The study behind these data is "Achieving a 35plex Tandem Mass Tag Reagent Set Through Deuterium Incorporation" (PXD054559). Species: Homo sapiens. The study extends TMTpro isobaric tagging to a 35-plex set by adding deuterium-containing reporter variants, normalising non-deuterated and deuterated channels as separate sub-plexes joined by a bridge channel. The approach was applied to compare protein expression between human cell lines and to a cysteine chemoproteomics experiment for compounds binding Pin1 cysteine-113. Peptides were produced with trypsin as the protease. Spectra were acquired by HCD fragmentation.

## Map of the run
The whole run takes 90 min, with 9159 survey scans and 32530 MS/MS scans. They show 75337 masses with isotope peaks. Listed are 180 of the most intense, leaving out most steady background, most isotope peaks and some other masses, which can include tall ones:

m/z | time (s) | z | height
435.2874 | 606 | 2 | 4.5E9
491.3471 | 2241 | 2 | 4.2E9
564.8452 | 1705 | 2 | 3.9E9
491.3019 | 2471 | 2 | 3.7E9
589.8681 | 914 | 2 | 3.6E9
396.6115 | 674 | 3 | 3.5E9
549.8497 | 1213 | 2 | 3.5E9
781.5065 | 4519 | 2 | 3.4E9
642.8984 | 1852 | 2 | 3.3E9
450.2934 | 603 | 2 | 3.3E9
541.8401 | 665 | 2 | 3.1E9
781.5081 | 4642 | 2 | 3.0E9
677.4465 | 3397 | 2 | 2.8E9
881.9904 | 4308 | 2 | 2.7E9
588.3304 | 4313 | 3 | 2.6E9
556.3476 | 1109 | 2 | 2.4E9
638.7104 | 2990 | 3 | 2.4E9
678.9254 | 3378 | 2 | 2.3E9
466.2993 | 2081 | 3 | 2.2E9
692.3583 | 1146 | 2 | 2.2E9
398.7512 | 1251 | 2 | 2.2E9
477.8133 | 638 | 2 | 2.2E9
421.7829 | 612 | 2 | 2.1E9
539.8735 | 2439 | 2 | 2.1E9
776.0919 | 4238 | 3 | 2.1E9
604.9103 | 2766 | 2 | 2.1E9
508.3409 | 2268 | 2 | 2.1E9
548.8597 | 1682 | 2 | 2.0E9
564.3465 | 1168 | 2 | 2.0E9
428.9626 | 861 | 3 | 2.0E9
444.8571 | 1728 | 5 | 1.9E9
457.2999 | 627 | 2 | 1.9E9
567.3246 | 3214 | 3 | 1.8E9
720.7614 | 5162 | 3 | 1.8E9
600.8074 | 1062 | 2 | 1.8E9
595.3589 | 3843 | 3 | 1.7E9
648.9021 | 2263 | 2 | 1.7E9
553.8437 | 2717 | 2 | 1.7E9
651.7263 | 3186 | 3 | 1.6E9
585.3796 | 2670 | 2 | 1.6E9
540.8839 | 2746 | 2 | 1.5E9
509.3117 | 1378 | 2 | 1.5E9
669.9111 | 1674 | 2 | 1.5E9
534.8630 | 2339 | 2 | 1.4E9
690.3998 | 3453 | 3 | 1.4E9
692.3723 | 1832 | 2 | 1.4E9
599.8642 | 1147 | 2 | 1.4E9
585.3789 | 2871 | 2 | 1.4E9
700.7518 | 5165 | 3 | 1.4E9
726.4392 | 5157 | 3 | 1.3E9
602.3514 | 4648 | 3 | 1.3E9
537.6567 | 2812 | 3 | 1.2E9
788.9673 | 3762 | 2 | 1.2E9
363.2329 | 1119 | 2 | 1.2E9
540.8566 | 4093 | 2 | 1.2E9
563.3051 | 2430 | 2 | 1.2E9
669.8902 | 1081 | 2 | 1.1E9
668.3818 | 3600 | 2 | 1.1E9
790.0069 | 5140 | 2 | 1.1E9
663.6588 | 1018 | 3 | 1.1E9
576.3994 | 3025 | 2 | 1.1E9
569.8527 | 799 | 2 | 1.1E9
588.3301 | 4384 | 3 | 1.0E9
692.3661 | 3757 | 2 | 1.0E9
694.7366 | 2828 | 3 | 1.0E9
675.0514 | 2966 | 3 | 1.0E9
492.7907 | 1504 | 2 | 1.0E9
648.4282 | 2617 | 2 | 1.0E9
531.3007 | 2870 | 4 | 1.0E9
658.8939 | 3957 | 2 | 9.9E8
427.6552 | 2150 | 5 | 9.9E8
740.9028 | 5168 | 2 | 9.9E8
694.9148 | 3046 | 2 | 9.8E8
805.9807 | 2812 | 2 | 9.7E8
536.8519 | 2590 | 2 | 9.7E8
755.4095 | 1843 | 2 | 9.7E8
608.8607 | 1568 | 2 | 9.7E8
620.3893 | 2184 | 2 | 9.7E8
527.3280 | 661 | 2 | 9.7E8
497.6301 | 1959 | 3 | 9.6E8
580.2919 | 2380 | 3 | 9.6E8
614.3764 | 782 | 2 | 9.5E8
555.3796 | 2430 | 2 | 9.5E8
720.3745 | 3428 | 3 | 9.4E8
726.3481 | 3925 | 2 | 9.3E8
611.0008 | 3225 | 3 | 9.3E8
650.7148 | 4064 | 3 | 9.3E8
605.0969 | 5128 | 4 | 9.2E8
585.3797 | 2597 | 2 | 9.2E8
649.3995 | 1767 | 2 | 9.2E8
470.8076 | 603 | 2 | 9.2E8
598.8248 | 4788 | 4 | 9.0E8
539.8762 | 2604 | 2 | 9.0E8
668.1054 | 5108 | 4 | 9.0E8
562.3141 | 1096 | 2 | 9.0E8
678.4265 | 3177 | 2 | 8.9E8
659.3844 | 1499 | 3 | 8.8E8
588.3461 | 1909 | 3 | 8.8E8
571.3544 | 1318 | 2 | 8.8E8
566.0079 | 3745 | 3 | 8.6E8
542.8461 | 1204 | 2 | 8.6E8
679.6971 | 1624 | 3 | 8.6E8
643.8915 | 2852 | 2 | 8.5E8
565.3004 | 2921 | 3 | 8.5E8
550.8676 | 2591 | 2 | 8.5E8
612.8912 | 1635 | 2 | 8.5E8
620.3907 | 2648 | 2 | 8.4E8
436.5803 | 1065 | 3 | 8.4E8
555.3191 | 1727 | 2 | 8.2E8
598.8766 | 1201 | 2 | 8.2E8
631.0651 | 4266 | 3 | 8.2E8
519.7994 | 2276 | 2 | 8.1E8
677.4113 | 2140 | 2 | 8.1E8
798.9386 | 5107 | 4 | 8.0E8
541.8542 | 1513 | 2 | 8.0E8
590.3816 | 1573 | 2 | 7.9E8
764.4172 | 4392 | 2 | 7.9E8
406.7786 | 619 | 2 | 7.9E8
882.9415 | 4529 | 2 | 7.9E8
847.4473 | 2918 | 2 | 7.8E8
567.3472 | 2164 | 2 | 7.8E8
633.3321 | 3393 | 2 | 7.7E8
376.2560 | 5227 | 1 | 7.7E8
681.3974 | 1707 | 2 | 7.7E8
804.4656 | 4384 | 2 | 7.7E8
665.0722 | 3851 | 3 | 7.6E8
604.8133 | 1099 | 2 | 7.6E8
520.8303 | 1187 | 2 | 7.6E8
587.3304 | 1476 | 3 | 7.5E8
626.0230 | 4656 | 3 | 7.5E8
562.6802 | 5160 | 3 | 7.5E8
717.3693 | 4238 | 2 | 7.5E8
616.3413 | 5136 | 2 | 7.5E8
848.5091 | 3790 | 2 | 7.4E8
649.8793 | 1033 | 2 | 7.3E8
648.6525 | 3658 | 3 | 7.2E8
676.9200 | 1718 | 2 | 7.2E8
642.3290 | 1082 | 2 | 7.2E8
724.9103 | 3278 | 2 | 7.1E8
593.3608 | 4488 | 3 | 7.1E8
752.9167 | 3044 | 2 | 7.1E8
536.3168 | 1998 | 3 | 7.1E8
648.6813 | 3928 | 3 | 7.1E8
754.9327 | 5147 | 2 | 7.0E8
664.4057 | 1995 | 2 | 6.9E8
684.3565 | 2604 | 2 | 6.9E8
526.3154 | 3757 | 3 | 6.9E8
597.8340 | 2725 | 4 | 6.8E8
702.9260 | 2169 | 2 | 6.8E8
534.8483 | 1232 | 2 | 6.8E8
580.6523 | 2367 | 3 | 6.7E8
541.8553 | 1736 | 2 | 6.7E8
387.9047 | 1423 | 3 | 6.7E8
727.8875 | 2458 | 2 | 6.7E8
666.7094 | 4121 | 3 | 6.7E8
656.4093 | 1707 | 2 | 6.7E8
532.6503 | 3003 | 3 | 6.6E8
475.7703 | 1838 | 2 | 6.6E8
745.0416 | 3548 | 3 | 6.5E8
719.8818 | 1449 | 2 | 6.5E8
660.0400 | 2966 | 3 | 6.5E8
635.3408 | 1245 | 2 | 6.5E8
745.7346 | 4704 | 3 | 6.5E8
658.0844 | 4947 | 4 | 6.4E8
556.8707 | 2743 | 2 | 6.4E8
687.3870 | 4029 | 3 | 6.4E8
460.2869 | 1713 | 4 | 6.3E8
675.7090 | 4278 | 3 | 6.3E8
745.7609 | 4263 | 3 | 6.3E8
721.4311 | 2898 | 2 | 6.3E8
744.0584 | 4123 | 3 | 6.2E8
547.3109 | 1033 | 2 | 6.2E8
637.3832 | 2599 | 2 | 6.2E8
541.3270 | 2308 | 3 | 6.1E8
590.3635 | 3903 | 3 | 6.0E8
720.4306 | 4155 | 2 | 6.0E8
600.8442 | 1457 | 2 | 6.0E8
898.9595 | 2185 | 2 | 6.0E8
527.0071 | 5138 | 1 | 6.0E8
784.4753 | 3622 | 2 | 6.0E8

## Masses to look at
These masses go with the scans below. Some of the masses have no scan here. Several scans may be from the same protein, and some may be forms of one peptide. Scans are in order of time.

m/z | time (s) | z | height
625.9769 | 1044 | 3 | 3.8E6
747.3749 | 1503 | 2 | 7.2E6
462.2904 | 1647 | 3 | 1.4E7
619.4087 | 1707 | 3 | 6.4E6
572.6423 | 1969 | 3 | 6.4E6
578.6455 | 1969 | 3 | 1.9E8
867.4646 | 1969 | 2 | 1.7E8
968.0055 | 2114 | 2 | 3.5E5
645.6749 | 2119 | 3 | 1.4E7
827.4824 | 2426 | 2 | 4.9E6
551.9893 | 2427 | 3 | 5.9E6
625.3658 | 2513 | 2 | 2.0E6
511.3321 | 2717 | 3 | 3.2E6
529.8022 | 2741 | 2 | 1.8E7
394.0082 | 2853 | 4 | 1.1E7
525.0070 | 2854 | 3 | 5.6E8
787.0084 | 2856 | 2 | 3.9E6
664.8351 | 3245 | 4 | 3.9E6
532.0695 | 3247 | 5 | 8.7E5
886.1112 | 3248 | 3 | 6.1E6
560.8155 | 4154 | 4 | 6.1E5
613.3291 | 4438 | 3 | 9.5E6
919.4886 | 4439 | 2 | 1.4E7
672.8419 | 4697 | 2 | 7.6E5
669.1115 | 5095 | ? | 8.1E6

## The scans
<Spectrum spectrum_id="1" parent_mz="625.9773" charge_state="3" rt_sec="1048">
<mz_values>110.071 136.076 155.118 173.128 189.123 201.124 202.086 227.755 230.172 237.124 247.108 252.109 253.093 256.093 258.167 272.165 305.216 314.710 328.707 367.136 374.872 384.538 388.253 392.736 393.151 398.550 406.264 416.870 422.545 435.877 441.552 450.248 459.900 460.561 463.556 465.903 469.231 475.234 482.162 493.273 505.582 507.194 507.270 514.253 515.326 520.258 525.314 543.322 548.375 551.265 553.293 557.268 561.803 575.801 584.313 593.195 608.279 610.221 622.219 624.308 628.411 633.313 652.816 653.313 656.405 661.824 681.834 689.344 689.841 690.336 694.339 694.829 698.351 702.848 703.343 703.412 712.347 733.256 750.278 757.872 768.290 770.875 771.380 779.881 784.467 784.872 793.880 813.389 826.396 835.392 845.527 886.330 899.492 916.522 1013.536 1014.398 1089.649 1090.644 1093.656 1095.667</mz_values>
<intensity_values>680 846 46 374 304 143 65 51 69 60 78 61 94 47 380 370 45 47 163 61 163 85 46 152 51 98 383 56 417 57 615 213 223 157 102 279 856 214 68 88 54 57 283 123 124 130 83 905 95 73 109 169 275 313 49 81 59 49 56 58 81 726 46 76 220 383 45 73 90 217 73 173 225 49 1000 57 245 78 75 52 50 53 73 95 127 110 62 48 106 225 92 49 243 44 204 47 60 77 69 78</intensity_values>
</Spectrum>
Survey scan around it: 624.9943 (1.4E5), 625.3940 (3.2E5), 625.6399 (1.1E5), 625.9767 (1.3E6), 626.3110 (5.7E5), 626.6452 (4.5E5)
Labelled peaks: {"189.123": "y2 +VA", "406.264": "b1 +(tmtpro)-T", "543.322": "b2 +H", "272.165": "b2^2+", "656.405": "b3 +I", "328.707": "b3^2+", "784.467": "b4 +Q", "392.736": "b4^2+", "899.492": "b5 +D", "450.248": "b5^2+", "1013.536": "b6 +N", "507.270": "b6^2+", "575.801": "b7^2+ +H", "633.313": "b8^2+ +D", "661.824": "b9^2+ +G", "712.347": "b10^2+ +T", "793.880": "b11^2+ +Y", "525.314": "b2-H2O", "624.308": "b8-H2O^2+", "652.816": "b9-H2O^2+", "653.313": "b9-NH3^2+", "703.343": "b10-H2O^2+", "784.872": "b11-H2O^2+", "835.392": "b12-H2O^2+", "515.326": "a2", "628.411": "a3", "173.128": "int TV-CO", "201.124": "int TV", "252.109": "int NH", "253.093": "int HD", "367.136": "int DNH", "482.162": "int DNHD", "110.071": "imm(H)", "136.076": "imm(Y)", "305.216": "tag ion"}
Top hit: (tmtpro)-THIQDNHDGTYTVA - 0.99
Source protein: Filamin-A (FLNA, P21333)

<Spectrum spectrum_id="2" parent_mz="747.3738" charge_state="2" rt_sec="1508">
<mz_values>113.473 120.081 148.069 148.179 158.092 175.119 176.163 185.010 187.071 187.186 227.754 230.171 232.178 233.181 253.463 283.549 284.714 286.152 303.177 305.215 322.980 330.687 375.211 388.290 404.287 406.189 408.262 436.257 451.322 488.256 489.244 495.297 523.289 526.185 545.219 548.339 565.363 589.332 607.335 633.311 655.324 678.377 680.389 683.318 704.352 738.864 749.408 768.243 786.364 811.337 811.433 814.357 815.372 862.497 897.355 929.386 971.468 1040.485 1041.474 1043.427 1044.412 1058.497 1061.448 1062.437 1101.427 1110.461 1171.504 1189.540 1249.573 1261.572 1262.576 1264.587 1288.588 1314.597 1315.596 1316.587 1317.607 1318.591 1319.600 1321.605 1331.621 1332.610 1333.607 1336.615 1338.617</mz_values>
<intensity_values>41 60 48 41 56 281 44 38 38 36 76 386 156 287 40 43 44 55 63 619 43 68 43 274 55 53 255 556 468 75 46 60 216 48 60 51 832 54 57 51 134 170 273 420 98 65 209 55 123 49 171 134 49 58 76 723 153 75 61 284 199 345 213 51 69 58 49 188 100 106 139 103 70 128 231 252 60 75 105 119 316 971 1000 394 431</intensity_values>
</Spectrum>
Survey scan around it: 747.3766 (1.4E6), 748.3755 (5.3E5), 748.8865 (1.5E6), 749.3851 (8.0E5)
Labelled peaks: {"451.322": "y1 +K(tmtpro)", "565.363": "y2 +N", "680.389": "y3 +D", "811.433": "y4 +M", "971.468": "y5 +C(cam)", "1058.497": "y6 +S", "436.257": "b1 +(tmtpro)-M", "523.289": "b2 +S", "683.318": "b3 +C(cam)", "814.357": "b4 +M", "929.386": "b5 +D", "1043.427": "b6 +N", "548.339": "y2-NH3", "1040.485": "y6-H2O", "1041.474": "y6-NH3", "408.262": "a1", "495.297": "a2", "655.324": "a3", "786.364": "a4", "738.864": "parent-NH3^2+", "305.215": "tag ion"}
Top hit: (tmtpro)-MSC(cam)MDNK(tmtpro) - 0.99
Source protein: Filamin-A (FLNA, P21333)

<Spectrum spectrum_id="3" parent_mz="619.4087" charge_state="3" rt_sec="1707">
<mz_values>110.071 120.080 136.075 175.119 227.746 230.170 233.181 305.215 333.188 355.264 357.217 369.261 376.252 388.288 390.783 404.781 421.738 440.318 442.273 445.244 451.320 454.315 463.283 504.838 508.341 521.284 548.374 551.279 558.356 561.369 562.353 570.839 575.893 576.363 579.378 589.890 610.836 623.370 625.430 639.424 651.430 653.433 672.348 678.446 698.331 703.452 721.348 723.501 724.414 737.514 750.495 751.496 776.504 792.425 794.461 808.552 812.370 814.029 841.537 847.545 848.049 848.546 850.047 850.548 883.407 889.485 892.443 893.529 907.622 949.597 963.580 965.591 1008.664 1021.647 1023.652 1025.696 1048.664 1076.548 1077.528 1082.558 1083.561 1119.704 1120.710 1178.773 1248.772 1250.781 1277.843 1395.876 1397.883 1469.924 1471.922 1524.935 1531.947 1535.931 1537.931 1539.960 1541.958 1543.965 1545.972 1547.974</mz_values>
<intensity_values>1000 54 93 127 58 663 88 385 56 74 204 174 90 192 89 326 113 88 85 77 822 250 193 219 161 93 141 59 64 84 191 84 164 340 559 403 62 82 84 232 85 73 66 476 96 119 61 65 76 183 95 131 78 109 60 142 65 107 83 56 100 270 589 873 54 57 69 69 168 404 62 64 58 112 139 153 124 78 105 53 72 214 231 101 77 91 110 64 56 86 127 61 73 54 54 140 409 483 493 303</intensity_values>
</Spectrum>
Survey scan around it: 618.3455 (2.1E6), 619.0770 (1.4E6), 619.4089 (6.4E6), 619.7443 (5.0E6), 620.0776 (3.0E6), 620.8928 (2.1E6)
Labelled peaks: {"451.320": "y1 +K(tmtpro)", "579.378": "y2 +Q", "678.446": "y3 +V", "893.529": "y5 +SQ", "1119.704": "y7 +LI", "737.514": "b1 +(tmtpro)-K(tmtpro)", "369.261": "b1^2+", "1178.773": "b5", "589.890": "b5^2+", "1277.843": "b6 +V", "639.424": "b6^2+", "703.452": "b7^2+ +Q", "561.369": "y2-H2O", "562.353": "y2-NH3", "305.215": "tag ion", "1120.710": "y7 M+1"}
Top hit: (tmtpro)-K(tmtpro)LISQVQK(tmtpro) - 0.90
Source protein: Condensin-2 complex subunit D3 (NCAPD3, P42695)

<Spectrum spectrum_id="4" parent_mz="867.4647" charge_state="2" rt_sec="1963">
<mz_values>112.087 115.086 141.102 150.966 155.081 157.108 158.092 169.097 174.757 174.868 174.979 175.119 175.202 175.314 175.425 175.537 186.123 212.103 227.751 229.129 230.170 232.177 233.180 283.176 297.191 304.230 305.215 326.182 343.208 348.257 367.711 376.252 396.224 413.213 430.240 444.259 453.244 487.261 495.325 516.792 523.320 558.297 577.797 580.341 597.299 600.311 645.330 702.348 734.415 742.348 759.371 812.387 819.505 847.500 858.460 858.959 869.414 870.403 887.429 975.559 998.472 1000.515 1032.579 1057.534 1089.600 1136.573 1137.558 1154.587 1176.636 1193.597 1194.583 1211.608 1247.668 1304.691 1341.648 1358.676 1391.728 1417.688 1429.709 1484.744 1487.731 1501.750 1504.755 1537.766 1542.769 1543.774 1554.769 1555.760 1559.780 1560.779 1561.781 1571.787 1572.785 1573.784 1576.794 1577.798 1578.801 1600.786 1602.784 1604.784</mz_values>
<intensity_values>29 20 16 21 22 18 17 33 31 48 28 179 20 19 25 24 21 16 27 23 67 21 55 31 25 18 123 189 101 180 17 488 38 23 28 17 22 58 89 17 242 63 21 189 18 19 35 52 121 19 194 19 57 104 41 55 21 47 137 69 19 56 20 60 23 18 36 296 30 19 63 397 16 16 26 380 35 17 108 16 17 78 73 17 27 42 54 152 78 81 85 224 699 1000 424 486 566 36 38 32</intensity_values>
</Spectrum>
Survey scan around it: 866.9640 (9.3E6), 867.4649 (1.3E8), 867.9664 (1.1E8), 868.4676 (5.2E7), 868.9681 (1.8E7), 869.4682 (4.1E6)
Labelled peaks: {"175.119": "y1 +R", "343.208": "y3 +PA", "430.240": "y4 +S", "487.261": "y5 +G", "558.297": "y6 +A", "645.330": "y7 +S", "702.348": "y8 +G", "759.371": "y9 +G", "887.429": "y10 +Q", "1000.515": "y11 +L", "1057.534": "y12 +G", "1154.587": "y13 +P", "577.797": "y13^2+", "1211.608": "y14 +G", "1358.676": "y15 +F", "376.252": "b1 +(tmtpro)-A", "523.320": "b2 +F", "580.341": "b3 +G", "734.415": "b5 +PG", "847.500": "b6 +L", "975.559": "b7 +Q", "1032.579": "b8 +G", "1089.600": "b9 +G", "1176.636": "b10 +S", "1247.668": "b11 +A", "1304.691": "b12 +G", "1391.728": "b13 +S", "157.108": "y1-H2O", "158.092": "y1-NH3", "229.129": "y2-NH3", "326.182": "y3-NH3", "413.213": "y4-NH3", "742.348": "y9-NH3", "869.414": "y10-H2O", "870.403": "y10-NH3", "1136.573": "y13-H2O", "1137.558": "y13-NH3", "1193.597": "y14-H2O", "1194.583": "y14-NH3", "597.299": "y14-H2O^2+", "1341.648": "y15-NH3", "1542.769": "b15-NH3", "348.257": "a1", "495.325": "a2", "819.505": "a6", "858.460": "parent-H2O^2+", "858.959": "parent-NH3^2+", "141.102": "int PA-CO", "155.081": "int GP", "169.097": "int PA", "212.103": "int GPG", "396.224": "int PGLQ", "453.244": "int PGLQG", "112.087": "imm(R-NH3)", "305.215": "tag ion", "1543.774": "b15-NH3 M+1"}
Top hit: (tmtpro)-AFGPGLQGGSAGSPAR - 0.99
Source protein: Filamin-A (FLNA, P21333)

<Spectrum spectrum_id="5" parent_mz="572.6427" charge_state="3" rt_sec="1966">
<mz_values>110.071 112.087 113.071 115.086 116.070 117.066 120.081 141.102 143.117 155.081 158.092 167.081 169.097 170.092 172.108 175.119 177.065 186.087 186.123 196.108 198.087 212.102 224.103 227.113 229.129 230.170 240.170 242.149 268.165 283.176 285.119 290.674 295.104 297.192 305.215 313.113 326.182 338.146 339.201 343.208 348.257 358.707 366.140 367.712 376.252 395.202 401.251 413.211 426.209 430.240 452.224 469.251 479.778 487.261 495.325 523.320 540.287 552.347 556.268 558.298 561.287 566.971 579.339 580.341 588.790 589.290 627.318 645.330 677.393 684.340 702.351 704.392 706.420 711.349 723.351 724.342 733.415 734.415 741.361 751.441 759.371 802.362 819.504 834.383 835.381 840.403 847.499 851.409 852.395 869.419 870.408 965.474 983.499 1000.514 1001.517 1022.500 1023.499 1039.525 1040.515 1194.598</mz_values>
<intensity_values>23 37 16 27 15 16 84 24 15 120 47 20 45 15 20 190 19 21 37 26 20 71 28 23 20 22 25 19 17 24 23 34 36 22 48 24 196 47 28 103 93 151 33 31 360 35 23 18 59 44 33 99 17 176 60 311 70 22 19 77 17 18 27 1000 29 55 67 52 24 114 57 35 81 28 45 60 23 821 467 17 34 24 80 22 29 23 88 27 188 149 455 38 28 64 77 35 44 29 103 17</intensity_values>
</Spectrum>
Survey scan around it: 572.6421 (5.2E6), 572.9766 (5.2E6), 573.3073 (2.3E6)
Labelled peaks: -
Top hit: unassigned

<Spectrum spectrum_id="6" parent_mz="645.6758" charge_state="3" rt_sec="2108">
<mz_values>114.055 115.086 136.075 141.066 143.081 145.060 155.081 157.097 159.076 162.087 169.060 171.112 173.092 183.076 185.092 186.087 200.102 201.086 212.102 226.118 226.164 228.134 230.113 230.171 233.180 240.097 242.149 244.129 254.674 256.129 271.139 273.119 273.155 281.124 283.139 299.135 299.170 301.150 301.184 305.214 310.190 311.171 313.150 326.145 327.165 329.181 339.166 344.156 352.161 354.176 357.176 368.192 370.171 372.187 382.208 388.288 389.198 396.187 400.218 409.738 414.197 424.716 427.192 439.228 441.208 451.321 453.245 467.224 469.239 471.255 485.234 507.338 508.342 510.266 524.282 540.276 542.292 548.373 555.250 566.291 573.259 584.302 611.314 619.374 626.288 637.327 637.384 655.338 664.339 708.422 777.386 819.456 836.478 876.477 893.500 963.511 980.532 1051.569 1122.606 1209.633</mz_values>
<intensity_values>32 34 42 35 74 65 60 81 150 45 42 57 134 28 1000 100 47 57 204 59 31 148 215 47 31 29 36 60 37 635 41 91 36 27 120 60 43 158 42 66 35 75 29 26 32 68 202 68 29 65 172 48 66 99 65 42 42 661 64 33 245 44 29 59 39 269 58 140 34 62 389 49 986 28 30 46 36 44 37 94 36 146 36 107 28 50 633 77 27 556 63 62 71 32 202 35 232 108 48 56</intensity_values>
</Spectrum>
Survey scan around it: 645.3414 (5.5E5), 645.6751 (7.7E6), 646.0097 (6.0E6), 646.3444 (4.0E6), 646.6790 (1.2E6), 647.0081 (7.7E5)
Labelled peaks: {"451.321": "y1 +K(tmtpro)", "226.164": "y1^2+", "508.342": "y2 +G", "254.674": "y2^2+", "637.384": "y3 +E", "708.422": "y4 +A", "836.478": "y5 +Q", "893.500": "y6 +G", "980.532": "y7 +S", "1051.569": "y8 +A", "1122.606": "y9 +A", "1209.633": "y10 +S", "114.055": "b1 +(ac)-A", "185.092": "b2 +A", "256.129": "b3 +A", "357.176": "b4 +T", "414.197": "b5 +G", "485.234": "b6 +A", "584.302": "b7 +V", "655.338": "b8 +A", "619.374": "y3-H2O", "310.190": "y3-H2O^2+", "819.456": "y5-NH3", "409.738": "y5-H2O^2+", "876.477": "y6-NH3", "963.511": "y7-NH3", "339.166": "b4-H2O", "396.187": "b5-H2O", "467.224": "b6-H2O", "566.291": "b7-H2O", "637.327": "b8-H2O", "157.097": "a2", "228.134": "a3", "329.181": "a4", "115.086": "int AA-CO", "141.066": "int TG-H2O", "143.081": "int AA", "145.060": "int SG", "155.081": "int AT-H2O", "159.076": "int TG", "171.112": "int AV", "173.092": "int AT", "183.076": "int AE-H2O", "186.087": "int GQ", "200.102": "int QA", "201.086": "int AE", "212.102": "int ATG-H2O", "226.118": "int AAT-H2O", "230.113": "int ATG", "242.149": "int AVA", "244.129": "int AAT", "273.119": "int SGQ", "299.170": "int GAVA", "301.150": "int AATG", "344.156": "int ASGQ", "305.214": "tag ion"}
Top hit: (ac)-AAATGAVAASAASGQAEGK(tmtpro) - 0.99
Source protein: SAFB-like transcription modulator (SLTM, Q9NWH9)

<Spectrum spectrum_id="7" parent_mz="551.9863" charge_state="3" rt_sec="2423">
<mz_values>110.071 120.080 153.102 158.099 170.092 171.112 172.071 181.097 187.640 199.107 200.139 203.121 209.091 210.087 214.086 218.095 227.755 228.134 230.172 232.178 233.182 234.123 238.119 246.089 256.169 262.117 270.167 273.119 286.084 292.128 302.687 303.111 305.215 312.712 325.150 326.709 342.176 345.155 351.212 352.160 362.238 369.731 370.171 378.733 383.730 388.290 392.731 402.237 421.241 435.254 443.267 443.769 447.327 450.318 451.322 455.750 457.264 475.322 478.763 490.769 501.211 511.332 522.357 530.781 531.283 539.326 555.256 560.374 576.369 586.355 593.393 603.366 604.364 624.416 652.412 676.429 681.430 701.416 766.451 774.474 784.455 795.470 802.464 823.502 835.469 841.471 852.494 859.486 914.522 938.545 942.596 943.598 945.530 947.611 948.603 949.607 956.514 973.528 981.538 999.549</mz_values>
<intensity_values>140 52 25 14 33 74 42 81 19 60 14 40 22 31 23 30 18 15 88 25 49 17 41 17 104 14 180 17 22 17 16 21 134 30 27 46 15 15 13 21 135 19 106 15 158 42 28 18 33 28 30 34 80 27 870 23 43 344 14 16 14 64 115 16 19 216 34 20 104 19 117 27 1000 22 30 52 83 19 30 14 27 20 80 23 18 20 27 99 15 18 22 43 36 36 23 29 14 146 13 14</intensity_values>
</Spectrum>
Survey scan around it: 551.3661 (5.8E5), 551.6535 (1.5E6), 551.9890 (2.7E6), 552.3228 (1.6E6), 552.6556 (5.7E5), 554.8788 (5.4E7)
Labelled peaks: {"451.322": "y1 +K(tmtpro)", "681.430": "y3 +MV", "795.470": "y4 +N", "852.494": "y5 +G", "362.238": "b1 +(tmtpro)-G", "475.322": "b2 +I", "604.364": "b3 +E", "701.416": "b4 +P", "802.464": "b5 +T", "859.486": "b6 +G", "973.528": "b7 +N", "835.469": "y5-NH3", "586.355": "b3-H2O", "784.455": "b5-H2O", "841.471": "b6-H2O", "447.327": "a2", "576.369": "a3", "774.474": "a5", "945.530": "a7", "171.112": "int PT-CO", "172.071": "int GN", "181.097": "int PT-H2O", "199.107": "int PT", "218.095": "int NM-CO", "246.089": "int NM", "273.119": "int TGN", "303.111": "int GNM", "370.171": "int PTGN", "501.211": "int PTGNM", "305.215": "tag ion"}
Top hit: (tmtpro)-GIEPTGNMVK(tmtpro) - 0.99
Source protein: Filamin-A (FLNA, P21333) (or a close relative)

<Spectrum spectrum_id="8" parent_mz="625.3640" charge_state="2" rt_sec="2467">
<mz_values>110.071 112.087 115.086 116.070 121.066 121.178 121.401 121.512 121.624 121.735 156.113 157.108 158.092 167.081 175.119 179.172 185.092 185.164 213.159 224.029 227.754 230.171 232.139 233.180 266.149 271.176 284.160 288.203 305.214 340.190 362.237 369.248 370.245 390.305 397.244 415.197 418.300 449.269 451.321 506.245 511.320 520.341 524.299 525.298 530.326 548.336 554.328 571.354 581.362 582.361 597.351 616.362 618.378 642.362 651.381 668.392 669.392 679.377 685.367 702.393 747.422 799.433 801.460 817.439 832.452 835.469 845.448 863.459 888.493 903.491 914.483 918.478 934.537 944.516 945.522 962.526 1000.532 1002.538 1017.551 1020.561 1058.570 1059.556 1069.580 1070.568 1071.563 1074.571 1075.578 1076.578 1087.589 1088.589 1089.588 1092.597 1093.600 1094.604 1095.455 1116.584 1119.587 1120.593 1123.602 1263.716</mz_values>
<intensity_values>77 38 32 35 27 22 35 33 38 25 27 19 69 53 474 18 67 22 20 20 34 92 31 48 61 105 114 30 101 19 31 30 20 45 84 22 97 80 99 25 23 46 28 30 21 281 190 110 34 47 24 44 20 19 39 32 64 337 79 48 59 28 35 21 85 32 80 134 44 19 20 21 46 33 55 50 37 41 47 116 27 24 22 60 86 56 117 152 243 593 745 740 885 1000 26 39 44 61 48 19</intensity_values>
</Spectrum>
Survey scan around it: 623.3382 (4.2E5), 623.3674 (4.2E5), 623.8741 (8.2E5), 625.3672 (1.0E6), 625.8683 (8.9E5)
Labelled peaks: {"175.119": "y1 +R", "288.203": "y2 +I", "571.354": "y5 +PSV", "702.393": "y6 +M", "801.460": "y7 +V", "888.493": "y8 +S", "362.237": "b1 +(tmtpro)-G", "449.269": "b2 +S", "548.336": "b3 +V", "679.377": "b4 +M", "863.459": "b6 +PS", "962.526": "b7 +V", "157.108": "y1-H2O", "158.092": "y1-NH3", "271.176": "y2-NH3", "370.245": "y3-NH3", "554.328": "y5-NH3", "685.367": "y6-NH3", "530.326": "b3-H2O", "845.448": "b6-H2O", "944.516": "b7-H2O", "520.341": "a3", "651.381": "a4", "835.469": "a6", "934.537": "a7", "616.362": "parent-H2O^2+", "266.149": "int PSV-H2O", "284.160": "int PSV", "397.244": "int PSVI", "415.197": "int SVMP", "112.087": "imm(R-NH3)", "305.214": "tag ion"}
Top hit: (tmtpro)-GSVMPSVIR - 0.99
Source protein: Condensin-2 complex subunit D3 (NCAPD3, P42695)

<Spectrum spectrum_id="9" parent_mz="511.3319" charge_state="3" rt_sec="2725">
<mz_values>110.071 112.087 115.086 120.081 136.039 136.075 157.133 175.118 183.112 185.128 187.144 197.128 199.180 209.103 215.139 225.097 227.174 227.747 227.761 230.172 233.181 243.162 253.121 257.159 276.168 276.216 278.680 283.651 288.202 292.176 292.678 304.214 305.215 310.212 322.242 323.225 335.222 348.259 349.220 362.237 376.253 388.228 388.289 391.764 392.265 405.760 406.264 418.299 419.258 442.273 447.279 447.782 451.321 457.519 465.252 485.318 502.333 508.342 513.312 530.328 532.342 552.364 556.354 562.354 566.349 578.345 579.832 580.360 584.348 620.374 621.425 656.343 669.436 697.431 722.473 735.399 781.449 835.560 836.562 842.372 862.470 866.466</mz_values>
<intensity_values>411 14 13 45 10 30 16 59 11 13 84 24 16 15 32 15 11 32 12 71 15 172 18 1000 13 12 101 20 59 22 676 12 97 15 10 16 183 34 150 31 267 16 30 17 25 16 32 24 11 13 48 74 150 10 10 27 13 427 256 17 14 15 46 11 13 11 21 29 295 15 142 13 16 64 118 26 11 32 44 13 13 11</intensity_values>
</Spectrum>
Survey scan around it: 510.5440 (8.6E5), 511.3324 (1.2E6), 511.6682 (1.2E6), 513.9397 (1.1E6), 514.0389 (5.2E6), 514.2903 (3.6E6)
Labelled peaks: {"451.321": "y1 +K(tmtpro)", "508.342": "y2 +G", "621.425": "y3 +L", "722.473": "y4 +T", "835.560": "y5 +I", "376.253": "b1 +(tmtpro)-A", "513.312": "b2 +H", "257.159": "b2^2+", "584.348": "b3 +A", "292.678": "b3^2+", "697.431": "b4 +I", "349.220": "b4^2+", "405.760": "b5^2+ +I", "447.279": "b6-H2O^2+", "348.259": "a1", "485.318": "a2", "556.354": "a3", "669.436": "a4", "157.133": "int AI-CO", "185.128": "int AI", "187.144": "int IT-CO", "197.128": "int IT-H2O", "199.180": "int II-CO", "209.103": "int HA", "215.139": "int IT", "227.174": "int II", "110.071": "imm(H)", "305.215": "tag ion"}
Top hit: (tmtpro)-AHAIITLGK(tmtpro) - 0.99
Source protein: Condensin-2 complex subunit D3 (NCAPD3, P42695)

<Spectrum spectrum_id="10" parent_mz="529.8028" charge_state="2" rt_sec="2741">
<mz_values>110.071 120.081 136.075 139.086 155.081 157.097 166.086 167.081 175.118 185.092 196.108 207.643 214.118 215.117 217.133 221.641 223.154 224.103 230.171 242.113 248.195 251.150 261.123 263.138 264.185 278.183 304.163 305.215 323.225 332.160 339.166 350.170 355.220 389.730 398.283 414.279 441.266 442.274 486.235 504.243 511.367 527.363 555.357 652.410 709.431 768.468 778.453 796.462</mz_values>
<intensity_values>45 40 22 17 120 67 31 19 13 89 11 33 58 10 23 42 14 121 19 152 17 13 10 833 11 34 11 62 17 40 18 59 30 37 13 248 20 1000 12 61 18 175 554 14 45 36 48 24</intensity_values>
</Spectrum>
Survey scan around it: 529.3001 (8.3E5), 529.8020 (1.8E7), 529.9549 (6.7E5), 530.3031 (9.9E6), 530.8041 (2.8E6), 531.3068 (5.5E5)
Labelled peaks: {"166.086": "y1 +F", "263.138": "y2 +P", "350.170": "y3 +S", "504.243": "y5 +PG", "442.274": "b1 +(tmtpro)-H", "555.357": "b2 +I", "652.410": "b3 +P", "709.431": "b4 +G", "355.220": "b4^2+", "796.462": "b5 +S", "332.160": "y3-H2O", "486.235": "y5-H2O", "778.453": "b5-H2O", "389.730": "b5-H2O^2+", "414.279": "a1", "527.363": "a2", "768.468": "a5", "155.081": "int PG", "157.097": "int SP-CO", "167.081": "int SP-H2O", "185.092": "int SP", "224.103": "int PGS-H2O", "242.113": "int PGS", "339.166": "int PGSP", "110.071": "imm(H)", "120.081": "imm(F)", "305.215": "tag ion"}
Top hit: (tmtpro)-HIPGSPF - 0.99
Source protein: Filamin-A (FLNA, P21333) (or a close relative)

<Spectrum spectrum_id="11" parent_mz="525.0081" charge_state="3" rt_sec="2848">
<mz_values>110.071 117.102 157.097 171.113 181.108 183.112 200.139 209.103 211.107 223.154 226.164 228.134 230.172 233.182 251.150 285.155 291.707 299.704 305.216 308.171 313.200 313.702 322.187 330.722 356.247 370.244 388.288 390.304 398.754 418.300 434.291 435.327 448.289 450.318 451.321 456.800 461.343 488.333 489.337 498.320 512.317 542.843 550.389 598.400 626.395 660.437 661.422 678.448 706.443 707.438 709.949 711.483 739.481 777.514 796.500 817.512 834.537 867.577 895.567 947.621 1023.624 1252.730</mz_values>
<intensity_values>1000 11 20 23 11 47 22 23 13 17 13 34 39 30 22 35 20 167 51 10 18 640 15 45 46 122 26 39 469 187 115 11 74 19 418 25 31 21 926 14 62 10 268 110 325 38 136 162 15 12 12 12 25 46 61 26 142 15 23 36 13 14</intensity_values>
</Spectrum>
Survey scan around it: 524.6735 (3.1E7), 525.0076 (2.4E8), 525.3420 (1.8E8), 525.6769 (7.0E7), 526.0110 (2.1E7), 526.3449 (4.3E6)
Labelled peaks: {"451.321": "y1 +K(tmtpro)", "226.164": "y1^2+", "550.389": "y2 +V", "678.448": "y3 +Q", "777.514": "y4 +V", "834.537": "y5 +G", "947.621": "y6 +L", "542.843": "y7^2+ +H", "418.300": "b1 +(tmtpro)-L", "489.337": "b2 +A", "626.395": "b3 +H", "313.702": "b3^2+", "739.481": "b4 +L", "370.244": "b4^2+", "796.500": "b5 +G", "398.754": "b5^2+", "895.567": "b6 +V", "448.289": "b6^2+", "1023.624": "b7 +Q", "512.317": "b7^2+", "434.291": "y1-NH3", "660.437": "y3-H2O", "661.422": "y3-NH3", "817.512": "y5-NH3", "390.304": "a1", "461.343": "a2", "598.400": "a3", "711.483": "a4", "867.577": "a6", "157.097": "int GV", "171.113": "int LG", "181.108": "int AH-CO", "200.139": "int VQ-CO", "209.103": "int AH", "223.154": "int HL-CO", "228.134": "int VQ", "251.150": "int HL", "285.155": "int GVQ", "308.171": "int HLG", "322.187": "int AHL", "110.071": "imm(H)", "305.216": "tag ion"}
Top hit: (tmtpro)-LAHLGVQVK(tmtpro) - 0.99
Source protein: Dolichyl-diphosphooligosaccharide--protein glycosyltransferase subunit 1 (RPN1, P04843)

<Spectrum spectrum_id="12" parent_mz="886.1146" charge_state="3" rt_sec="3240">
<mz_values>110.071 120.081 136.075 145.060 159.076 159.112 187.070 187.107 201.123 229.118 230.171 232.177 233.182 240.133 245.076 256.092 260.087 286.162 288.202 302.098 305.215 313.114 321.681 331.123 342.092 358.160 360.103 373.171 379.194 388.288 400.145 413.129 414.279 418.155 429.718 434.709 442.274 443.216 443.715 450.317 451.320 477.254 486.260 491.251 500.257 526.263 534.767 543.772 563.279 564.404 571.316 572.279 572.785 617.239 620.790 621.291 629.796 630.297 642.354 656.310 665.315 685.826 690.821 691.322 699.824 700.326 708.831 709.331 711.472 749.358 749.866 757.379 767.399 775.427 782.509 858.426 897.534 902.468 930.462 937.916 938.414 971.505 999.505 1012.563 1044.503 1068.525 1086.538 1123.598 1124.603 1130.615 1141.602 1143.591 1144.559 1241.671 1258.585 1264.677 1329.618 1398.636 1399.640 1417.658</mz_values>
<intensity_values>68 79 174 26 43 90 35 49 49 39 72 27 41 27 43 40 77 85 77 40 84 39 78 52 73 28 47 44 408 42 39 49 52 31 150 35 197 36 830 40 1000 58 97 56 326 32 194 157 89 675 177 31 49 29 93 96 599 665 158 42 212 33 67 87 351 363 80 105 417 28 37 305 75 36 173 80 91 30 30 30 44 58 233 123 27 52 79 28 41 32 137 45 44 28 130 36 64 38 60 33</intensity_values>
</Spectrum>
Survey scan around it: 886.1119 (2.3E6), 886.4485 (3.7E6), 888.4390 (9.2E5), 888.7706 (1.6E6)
Labelled peaks: {"451.320": "y1 +K(tmtpro)", "564.404": "y2 +I", "711.472": "y3 +F", "782.509": "y4 +A", "897.534": "y5 +D", "1012.563": "y6 +D", "1141.602": "y7 +E", "442.274": "b1 +(tmtpro)-H", "571.316": "b2 +E", "286.162": "b2^2+", "642.354": "b3 +A", "321.681": "b3^2+", "757.379": "b4 +D", "379.194": "b4^2+", "443.715": "b5^2+ +E", "999.505": "b6 +L", "500.257": "b6^2+", "1086.538": "b7 +S", "543.772": "b7^2+", "572.279": "b8^2+ +G", "1258.585": "b9 +D", "629.796": "b9^2+", "1329.618": "b10 +A", "665.315": "b10^2+", "708.831": "b11^2+ +S", "937.916": "b15^2+", "1123.598": "y7-H2O", "434.709": "b5-H2O^2+", "491.251": "b6-H2O^2+", "1068.525": "b7-H2O", "534.767": "b7-H2O^2+", "563.279": "b8-H2O^2+", "620.790": "b9-H2O^2+", "656.310": "b10-H2O^2+", "1398.636": "b11-H2O", "699.824": "b11-H2O^2+", "749.358": "b12-H2O^2+", "414.279": "a1", "971.505": "a6", "145.060": "int SG", "159.076": "int AS", "159.112": "int SV-CO", "187.070": "int AD", "187.107": "int SV", "201.123": "int LS", "229.118": "int VE", "245.076": "int DE", "260.087": "int SGD", "302.098": "int DDA", "331.123": "int SGDA", "342.092": "int EDD-H2O", "358.160": "int DEL", "360.103": "int EDD", "373.171": "int LSGD", "110.071": "imm(H)", "120.081": "imm(F)", "305.215": "tag ion", "621.291": "b9-H2O^2+ M+1", "630.297": "b9^2+ M+1", "700.326": "b11-H2O^2+ M+1", "709.331": "b11^2+ M+1", "749.866": "b12-H2O^2+ M+1", "938.414": "b15^2+ M+1", "1399.640": "b11-H2O M+1"}
Top hit: (tmtpro)-HEADELSGDASVEDDAFIK(tmtpro) - 0.99
Source protein: SAFB-like transcription modulator (SLTM, Q9NWH9)

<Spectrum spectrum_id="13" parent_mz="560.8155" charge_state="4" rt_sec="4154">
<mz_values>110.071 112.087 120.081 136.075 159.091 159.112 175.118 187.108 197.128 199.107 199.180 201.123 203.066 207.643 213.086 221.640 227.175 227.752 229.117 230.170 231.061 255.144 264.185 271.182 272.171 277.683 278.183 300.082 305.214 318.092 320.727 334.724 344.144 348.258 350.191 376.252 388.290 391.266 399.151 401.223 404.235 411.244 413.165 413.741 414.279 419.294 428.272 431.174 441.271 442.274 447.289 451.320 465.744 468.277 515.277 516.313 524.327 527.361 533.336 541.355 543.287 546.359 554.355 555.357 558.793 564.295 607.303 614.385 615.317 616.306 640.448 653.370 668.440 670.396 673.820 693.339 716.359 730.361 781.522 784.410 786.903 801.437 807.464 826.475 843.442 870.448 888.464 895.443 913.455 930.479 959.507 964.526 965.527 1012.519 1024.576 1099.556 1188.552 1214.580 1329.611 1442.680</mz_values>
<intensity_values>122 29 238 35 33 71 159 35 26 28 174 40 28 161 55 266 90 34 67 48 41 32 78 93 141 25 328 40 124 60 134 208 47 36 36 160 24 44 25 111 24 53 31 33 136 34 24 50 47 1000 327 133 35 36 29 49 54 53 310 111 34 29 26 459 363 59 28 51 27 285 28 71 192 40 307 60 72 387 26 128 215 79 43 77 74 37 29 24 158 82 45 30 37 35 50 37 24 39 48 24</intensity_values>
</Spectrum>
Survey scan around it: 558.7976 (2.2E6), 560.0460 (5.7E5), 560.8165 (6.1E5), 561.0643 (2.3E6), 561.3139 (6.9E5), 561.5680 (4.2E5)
Labelled peaks: {"175.118": "y1 +R", "272.171": "y2 +P", "428.272": "y3 +R", "541.355": "y4 +I", "271.182": "y4^2+", "670.396": "y5 +E", "801.437": "y6 +M", "401.223": "y6^2+", "930.479": "y7 +E", "465.744": "y7^2+", "515.277": "y8^2+ +V", "558.793": "y9^2+ +S", "616.306": "y10^2+ +D", "673.820": "y11^2+ +D", "730.361": "y12^2+ +L", "786.903": "y13^2+ +I", "843.442": "y14^2+ +L", "442.274": "b1 +(tmtpro)-H", "221.640": "b1^2+", "555.357": "b2 +L", "278.183": "b2^2+", "668.440": "b3 +L", "334.724": "b3^2+", "781.522": "b4 +I", "391.266": "b4^2+", "255.144": "y2-NH3", "411.244": "y3-NH3", "524.327": "y4-NH3", "653.370": "y5-NH3", "784.410": "y6-NH3", "913.455": "y7-NH3", "1012.519": "y8-NH3", "1099.556": "y9-NH3", "1214.580": "y10-NH3", "607.303": "y10-H2O^2+", "1329.611": "y11-NH3", "1442.680": "y12-NH3", "414.279": "a1", "527.361": "a2", "640.448": "a3", "159.112": "int SV-CO", "187.108": "int SV", "199.180": "int LL-CO", "201.123": "int LD-CO", "203.066": "int DS", "227.175": "int LL", "229.117": "int LD", "231.061": "int DD", "300.082": "int DDS-H2O", "318.092": "int DDS", "344.144": "int LDD", "431.174": "int LDDS", "110.071": "imm(H)", "112.087": "imm(R-NH3)", "305.214": "tag ion"}
Top hit: (tmtpro)-HLLILDDSVEMEIRPR - 0.99
Source protein: Dolichyl-diphosphooligosaccharide--protein glycosyltransferase subunit 1 (RPN1, P04843)

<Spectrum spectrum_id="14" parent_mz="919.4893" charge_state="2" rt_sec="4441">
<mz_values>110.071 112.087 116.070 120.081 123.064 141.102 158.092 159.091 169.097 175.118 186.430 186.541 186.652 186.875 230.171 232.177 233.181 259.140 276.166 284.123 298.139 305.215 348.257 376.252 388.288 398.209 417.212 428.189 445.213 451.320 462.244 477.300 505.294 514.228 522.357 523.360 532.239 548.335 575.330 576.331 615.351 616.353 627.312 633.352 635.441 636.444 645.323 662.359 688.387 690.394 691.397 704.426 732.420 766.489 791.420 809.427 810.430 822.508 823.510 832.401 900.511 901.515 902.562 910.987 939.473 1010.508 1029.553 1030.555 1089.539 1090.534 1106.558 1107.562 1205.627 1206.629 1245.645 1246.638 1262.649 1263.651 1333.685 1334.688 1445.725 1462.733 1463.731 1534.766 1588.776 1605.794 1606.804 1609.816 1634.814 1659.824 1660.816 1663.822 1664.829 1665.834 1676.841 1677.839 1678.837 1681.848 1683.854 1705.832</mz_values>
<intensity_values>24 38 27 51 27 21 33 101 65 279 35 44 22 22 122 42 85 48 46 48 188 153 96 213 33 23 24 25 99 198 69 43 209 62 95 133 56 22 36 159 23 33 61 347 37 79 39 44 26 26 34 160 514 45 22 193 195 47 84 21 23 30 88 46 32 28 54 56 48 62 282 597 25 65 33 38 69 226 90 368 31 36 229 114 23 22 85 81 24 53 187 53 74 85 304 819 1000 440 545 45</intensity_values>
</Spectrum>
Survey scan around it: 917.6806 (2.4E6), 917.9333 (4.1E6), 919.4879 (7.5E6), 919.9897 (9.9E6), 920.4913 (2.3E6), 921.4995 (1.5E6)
Labelled peaks: {"175.118": "y1 +R", "276.166": "y2 +T", "462.244": "y3 +W", "575.330": "y4 +I", "662.359": "y5 +S", "809.427": "y6 +F", "1106.558": "y9 +PAE", "1205.627": "y10 +V", "1262.649": "y11 +G", "1333.685": "y12 +A", "1462.733": "y13 +E", "376.252": "b1 +(tmtpro)-A", "505.294": "b2 +E", "576.331": "b3 +A", "633.352": "b4 +G", "732.420": "b5 +V", "900.511": "b7 +PA", "1029.553": "b8 +E", "1263.651": "b10 +FS", "158.092": "y1-NH3", "259.140": "y2-NH3", "791.420": "y6-H2O", "1089.539": "y9-NH3", "1245.645": "b10-H2O", "348.257": "a1", "477.300": "a2", "548.335": "a3", "704.426": "a5", "910.987": "parent-NH3^2+", "298.139": "int PAE", "532.239": "int PAEFS", "645.323": "int PAEFSI", "112.087": "imm(R-NH3)", "120.081": "imm(F)", "159.091": "imm(W)", "305.215": "tag ion", "810.430": "y6 M+1", "1030.555": "b8 M+1", "1090.534": "y9-NH3 M+1", "1246.638": "b10-H2O M+1"}
Top hit: (tmtpro)-AEAGVPAEFSIWTR - 0.99
Source protein: Filamin-A (FLNA, P21333)

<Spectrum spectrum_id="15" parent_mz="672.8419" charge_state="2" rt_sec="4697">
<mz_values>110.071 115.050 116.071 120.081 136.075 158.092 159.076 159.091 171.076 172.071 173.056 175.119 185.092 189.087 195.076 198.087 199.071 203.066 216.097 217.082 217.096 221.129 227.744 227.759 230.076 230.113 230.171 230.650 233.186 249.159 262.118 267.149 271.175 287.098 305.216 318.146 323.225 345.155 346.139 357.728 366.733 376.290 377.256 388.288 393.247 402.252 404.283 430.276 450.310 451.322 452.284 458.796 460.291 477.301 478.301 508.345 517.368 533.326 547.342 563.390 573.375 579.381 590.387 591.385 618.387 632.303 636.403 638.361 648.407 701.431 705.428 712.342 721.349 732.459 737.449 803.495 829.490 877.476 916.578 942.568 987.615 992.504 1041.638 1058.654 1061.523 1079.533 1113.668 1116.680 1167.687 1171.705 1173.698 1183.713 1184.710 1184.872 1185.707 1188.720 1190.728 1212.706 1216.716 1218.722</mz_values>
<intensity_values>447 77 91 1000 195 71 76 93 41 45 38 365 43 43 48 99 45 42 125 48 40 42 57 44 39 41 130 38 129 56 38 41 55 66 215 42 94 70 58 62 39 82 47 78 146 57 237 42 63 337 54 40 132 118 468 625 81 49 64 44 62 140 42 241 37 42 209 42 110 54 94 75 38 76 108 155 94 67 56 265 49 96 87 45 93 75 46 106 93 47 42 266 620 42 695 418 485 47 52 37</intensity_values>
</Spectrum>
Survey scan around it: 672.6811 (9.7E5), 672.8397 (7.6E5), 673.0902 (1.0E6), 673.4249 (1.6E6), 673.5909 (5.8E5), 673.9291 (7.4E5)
Labelled peaks: -
Top hit: unassigned
Some peaks fit a peptide that may have been co-isolated: (tmtpro)-VLQSALAAIR, charge 2, m/z 673.43; its peaks: y1 175.119, y4 430.276, b2 517.368, y7 701.431, b4 732.459, b5 803.495, y8 829.490, b6 916.578, y9 942.568, b7 987.615, b8 1058.654

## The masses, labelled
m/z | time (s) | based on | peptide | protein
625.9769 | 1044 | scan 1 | (tmtpro)-THIQDNHDGTYTVA | FLNA
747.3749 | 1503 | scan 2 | (tmtpro)-MSC(cam)MDNK(tmtpro) | FLNA
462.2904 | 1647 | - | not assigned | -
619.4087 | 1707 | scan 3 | (tmtpro)-K(tmtpro)LISQVQK(tmtpro) | NCAPD3
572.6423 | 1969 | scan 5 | not assigned | -
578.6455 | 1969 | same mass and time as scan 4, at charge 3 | (tmtpro)-AFGPGLQGGSAGSPAR | FLNA
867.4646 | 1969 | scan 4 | (tmtpro)-AFGPGLQGGSAGSPAR | FLNA
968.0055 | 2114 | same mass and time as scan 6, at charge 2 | (ac)-AAATGAVAASAASGQAEGK(tmtpro) | SLTM
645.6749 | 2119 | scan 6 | (ac)-AAATGAVAASAASGQAEGK(tmtpro) | SLTM
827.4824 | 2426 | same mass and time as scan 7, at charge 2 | (tmtpro)-GIEPTGNMVK(tmtpro) | FLNA (or a close relative)
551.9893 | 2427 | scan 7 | (tmtpro)-GIEPTGNMVK(tmtpro) | FLNA (or a close relative)
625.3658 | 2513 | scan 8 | (tmtpro)-GSVMPSVIR | NCAPD3
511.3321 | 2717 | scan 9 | (tmtpro)-AHAIITLGK(tmtpro) | NCAPD3
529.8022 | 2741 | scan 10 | (tmtpro)-HIPGSPF | FLNA (or a close relative)
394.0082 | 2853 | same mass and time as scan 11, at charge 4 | (tmtpro)-LAHLGVQVK(tmtpro) | RPN1
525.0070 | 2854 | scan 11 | (tmtpro)-LAHLGVQVK(tmtpro) | RPN1
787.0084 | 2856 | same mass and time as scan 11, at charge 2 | (tmtpro)-LAHLGVQVK(tmtpro) | RPN1
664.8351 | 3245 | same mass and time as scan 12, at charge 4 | (tmtpro)-HEADELSGDASVEDDAFIK(tmtpro) | SLTM
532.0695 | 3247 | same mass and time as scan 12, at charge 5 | (tmtpro)-HEADELSGDASVEDDAFIK(tmtpro) | SLTM
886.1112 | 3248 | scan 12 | (tmtpro)-HEADELSGDASVEDDAFIK(tmtpro) | SLTM
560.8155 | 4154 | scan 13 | (tmtpro)-HLLILDDSVEMEIRPR | RPN1
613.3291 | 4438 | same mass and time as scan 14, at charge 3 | (tmtpro)-AEAGVPAEFSIWTR | FLNA
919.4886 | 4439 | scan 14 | (tmtpro)-AEAGVPAEFSIWTR | FLNA
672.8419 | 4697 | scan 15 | not assigned | -
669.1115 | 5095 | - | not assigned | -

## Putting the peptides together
- Scans 1, 2, 4, 7, 10 and 14: 6 peptides of Filamin-A (FLNA, P21333). These scans cover residues 290-299, 1072-1087, 1144-1150, 1400-1406, 1594-1607 and 2251-2264 of its 2647 residues. 2 of the peptides could also come from a close relative.
- Scans 3, 8 and 9: 3 peptides of Condensin-2 complex subunit D3 (NCAPD3, P42695). These scans cover residues 912-929 and 1187-1194 of its 1498 residues.
- Scans 6 and 12: 2 peptides of SAFB-like transcription modulator (SLTM, Q9NWH9). These scans cover residues 2-20 and 87-105 of its 1034 residues.
- Scans 11 and 13: 2 peptides of Dolichyl-diphosphooligosaccharide--protein glycosyltransferase subunit 1 (RPN1, P04843). These scans cover residues 81-89 and 304-319 of its 607 residues.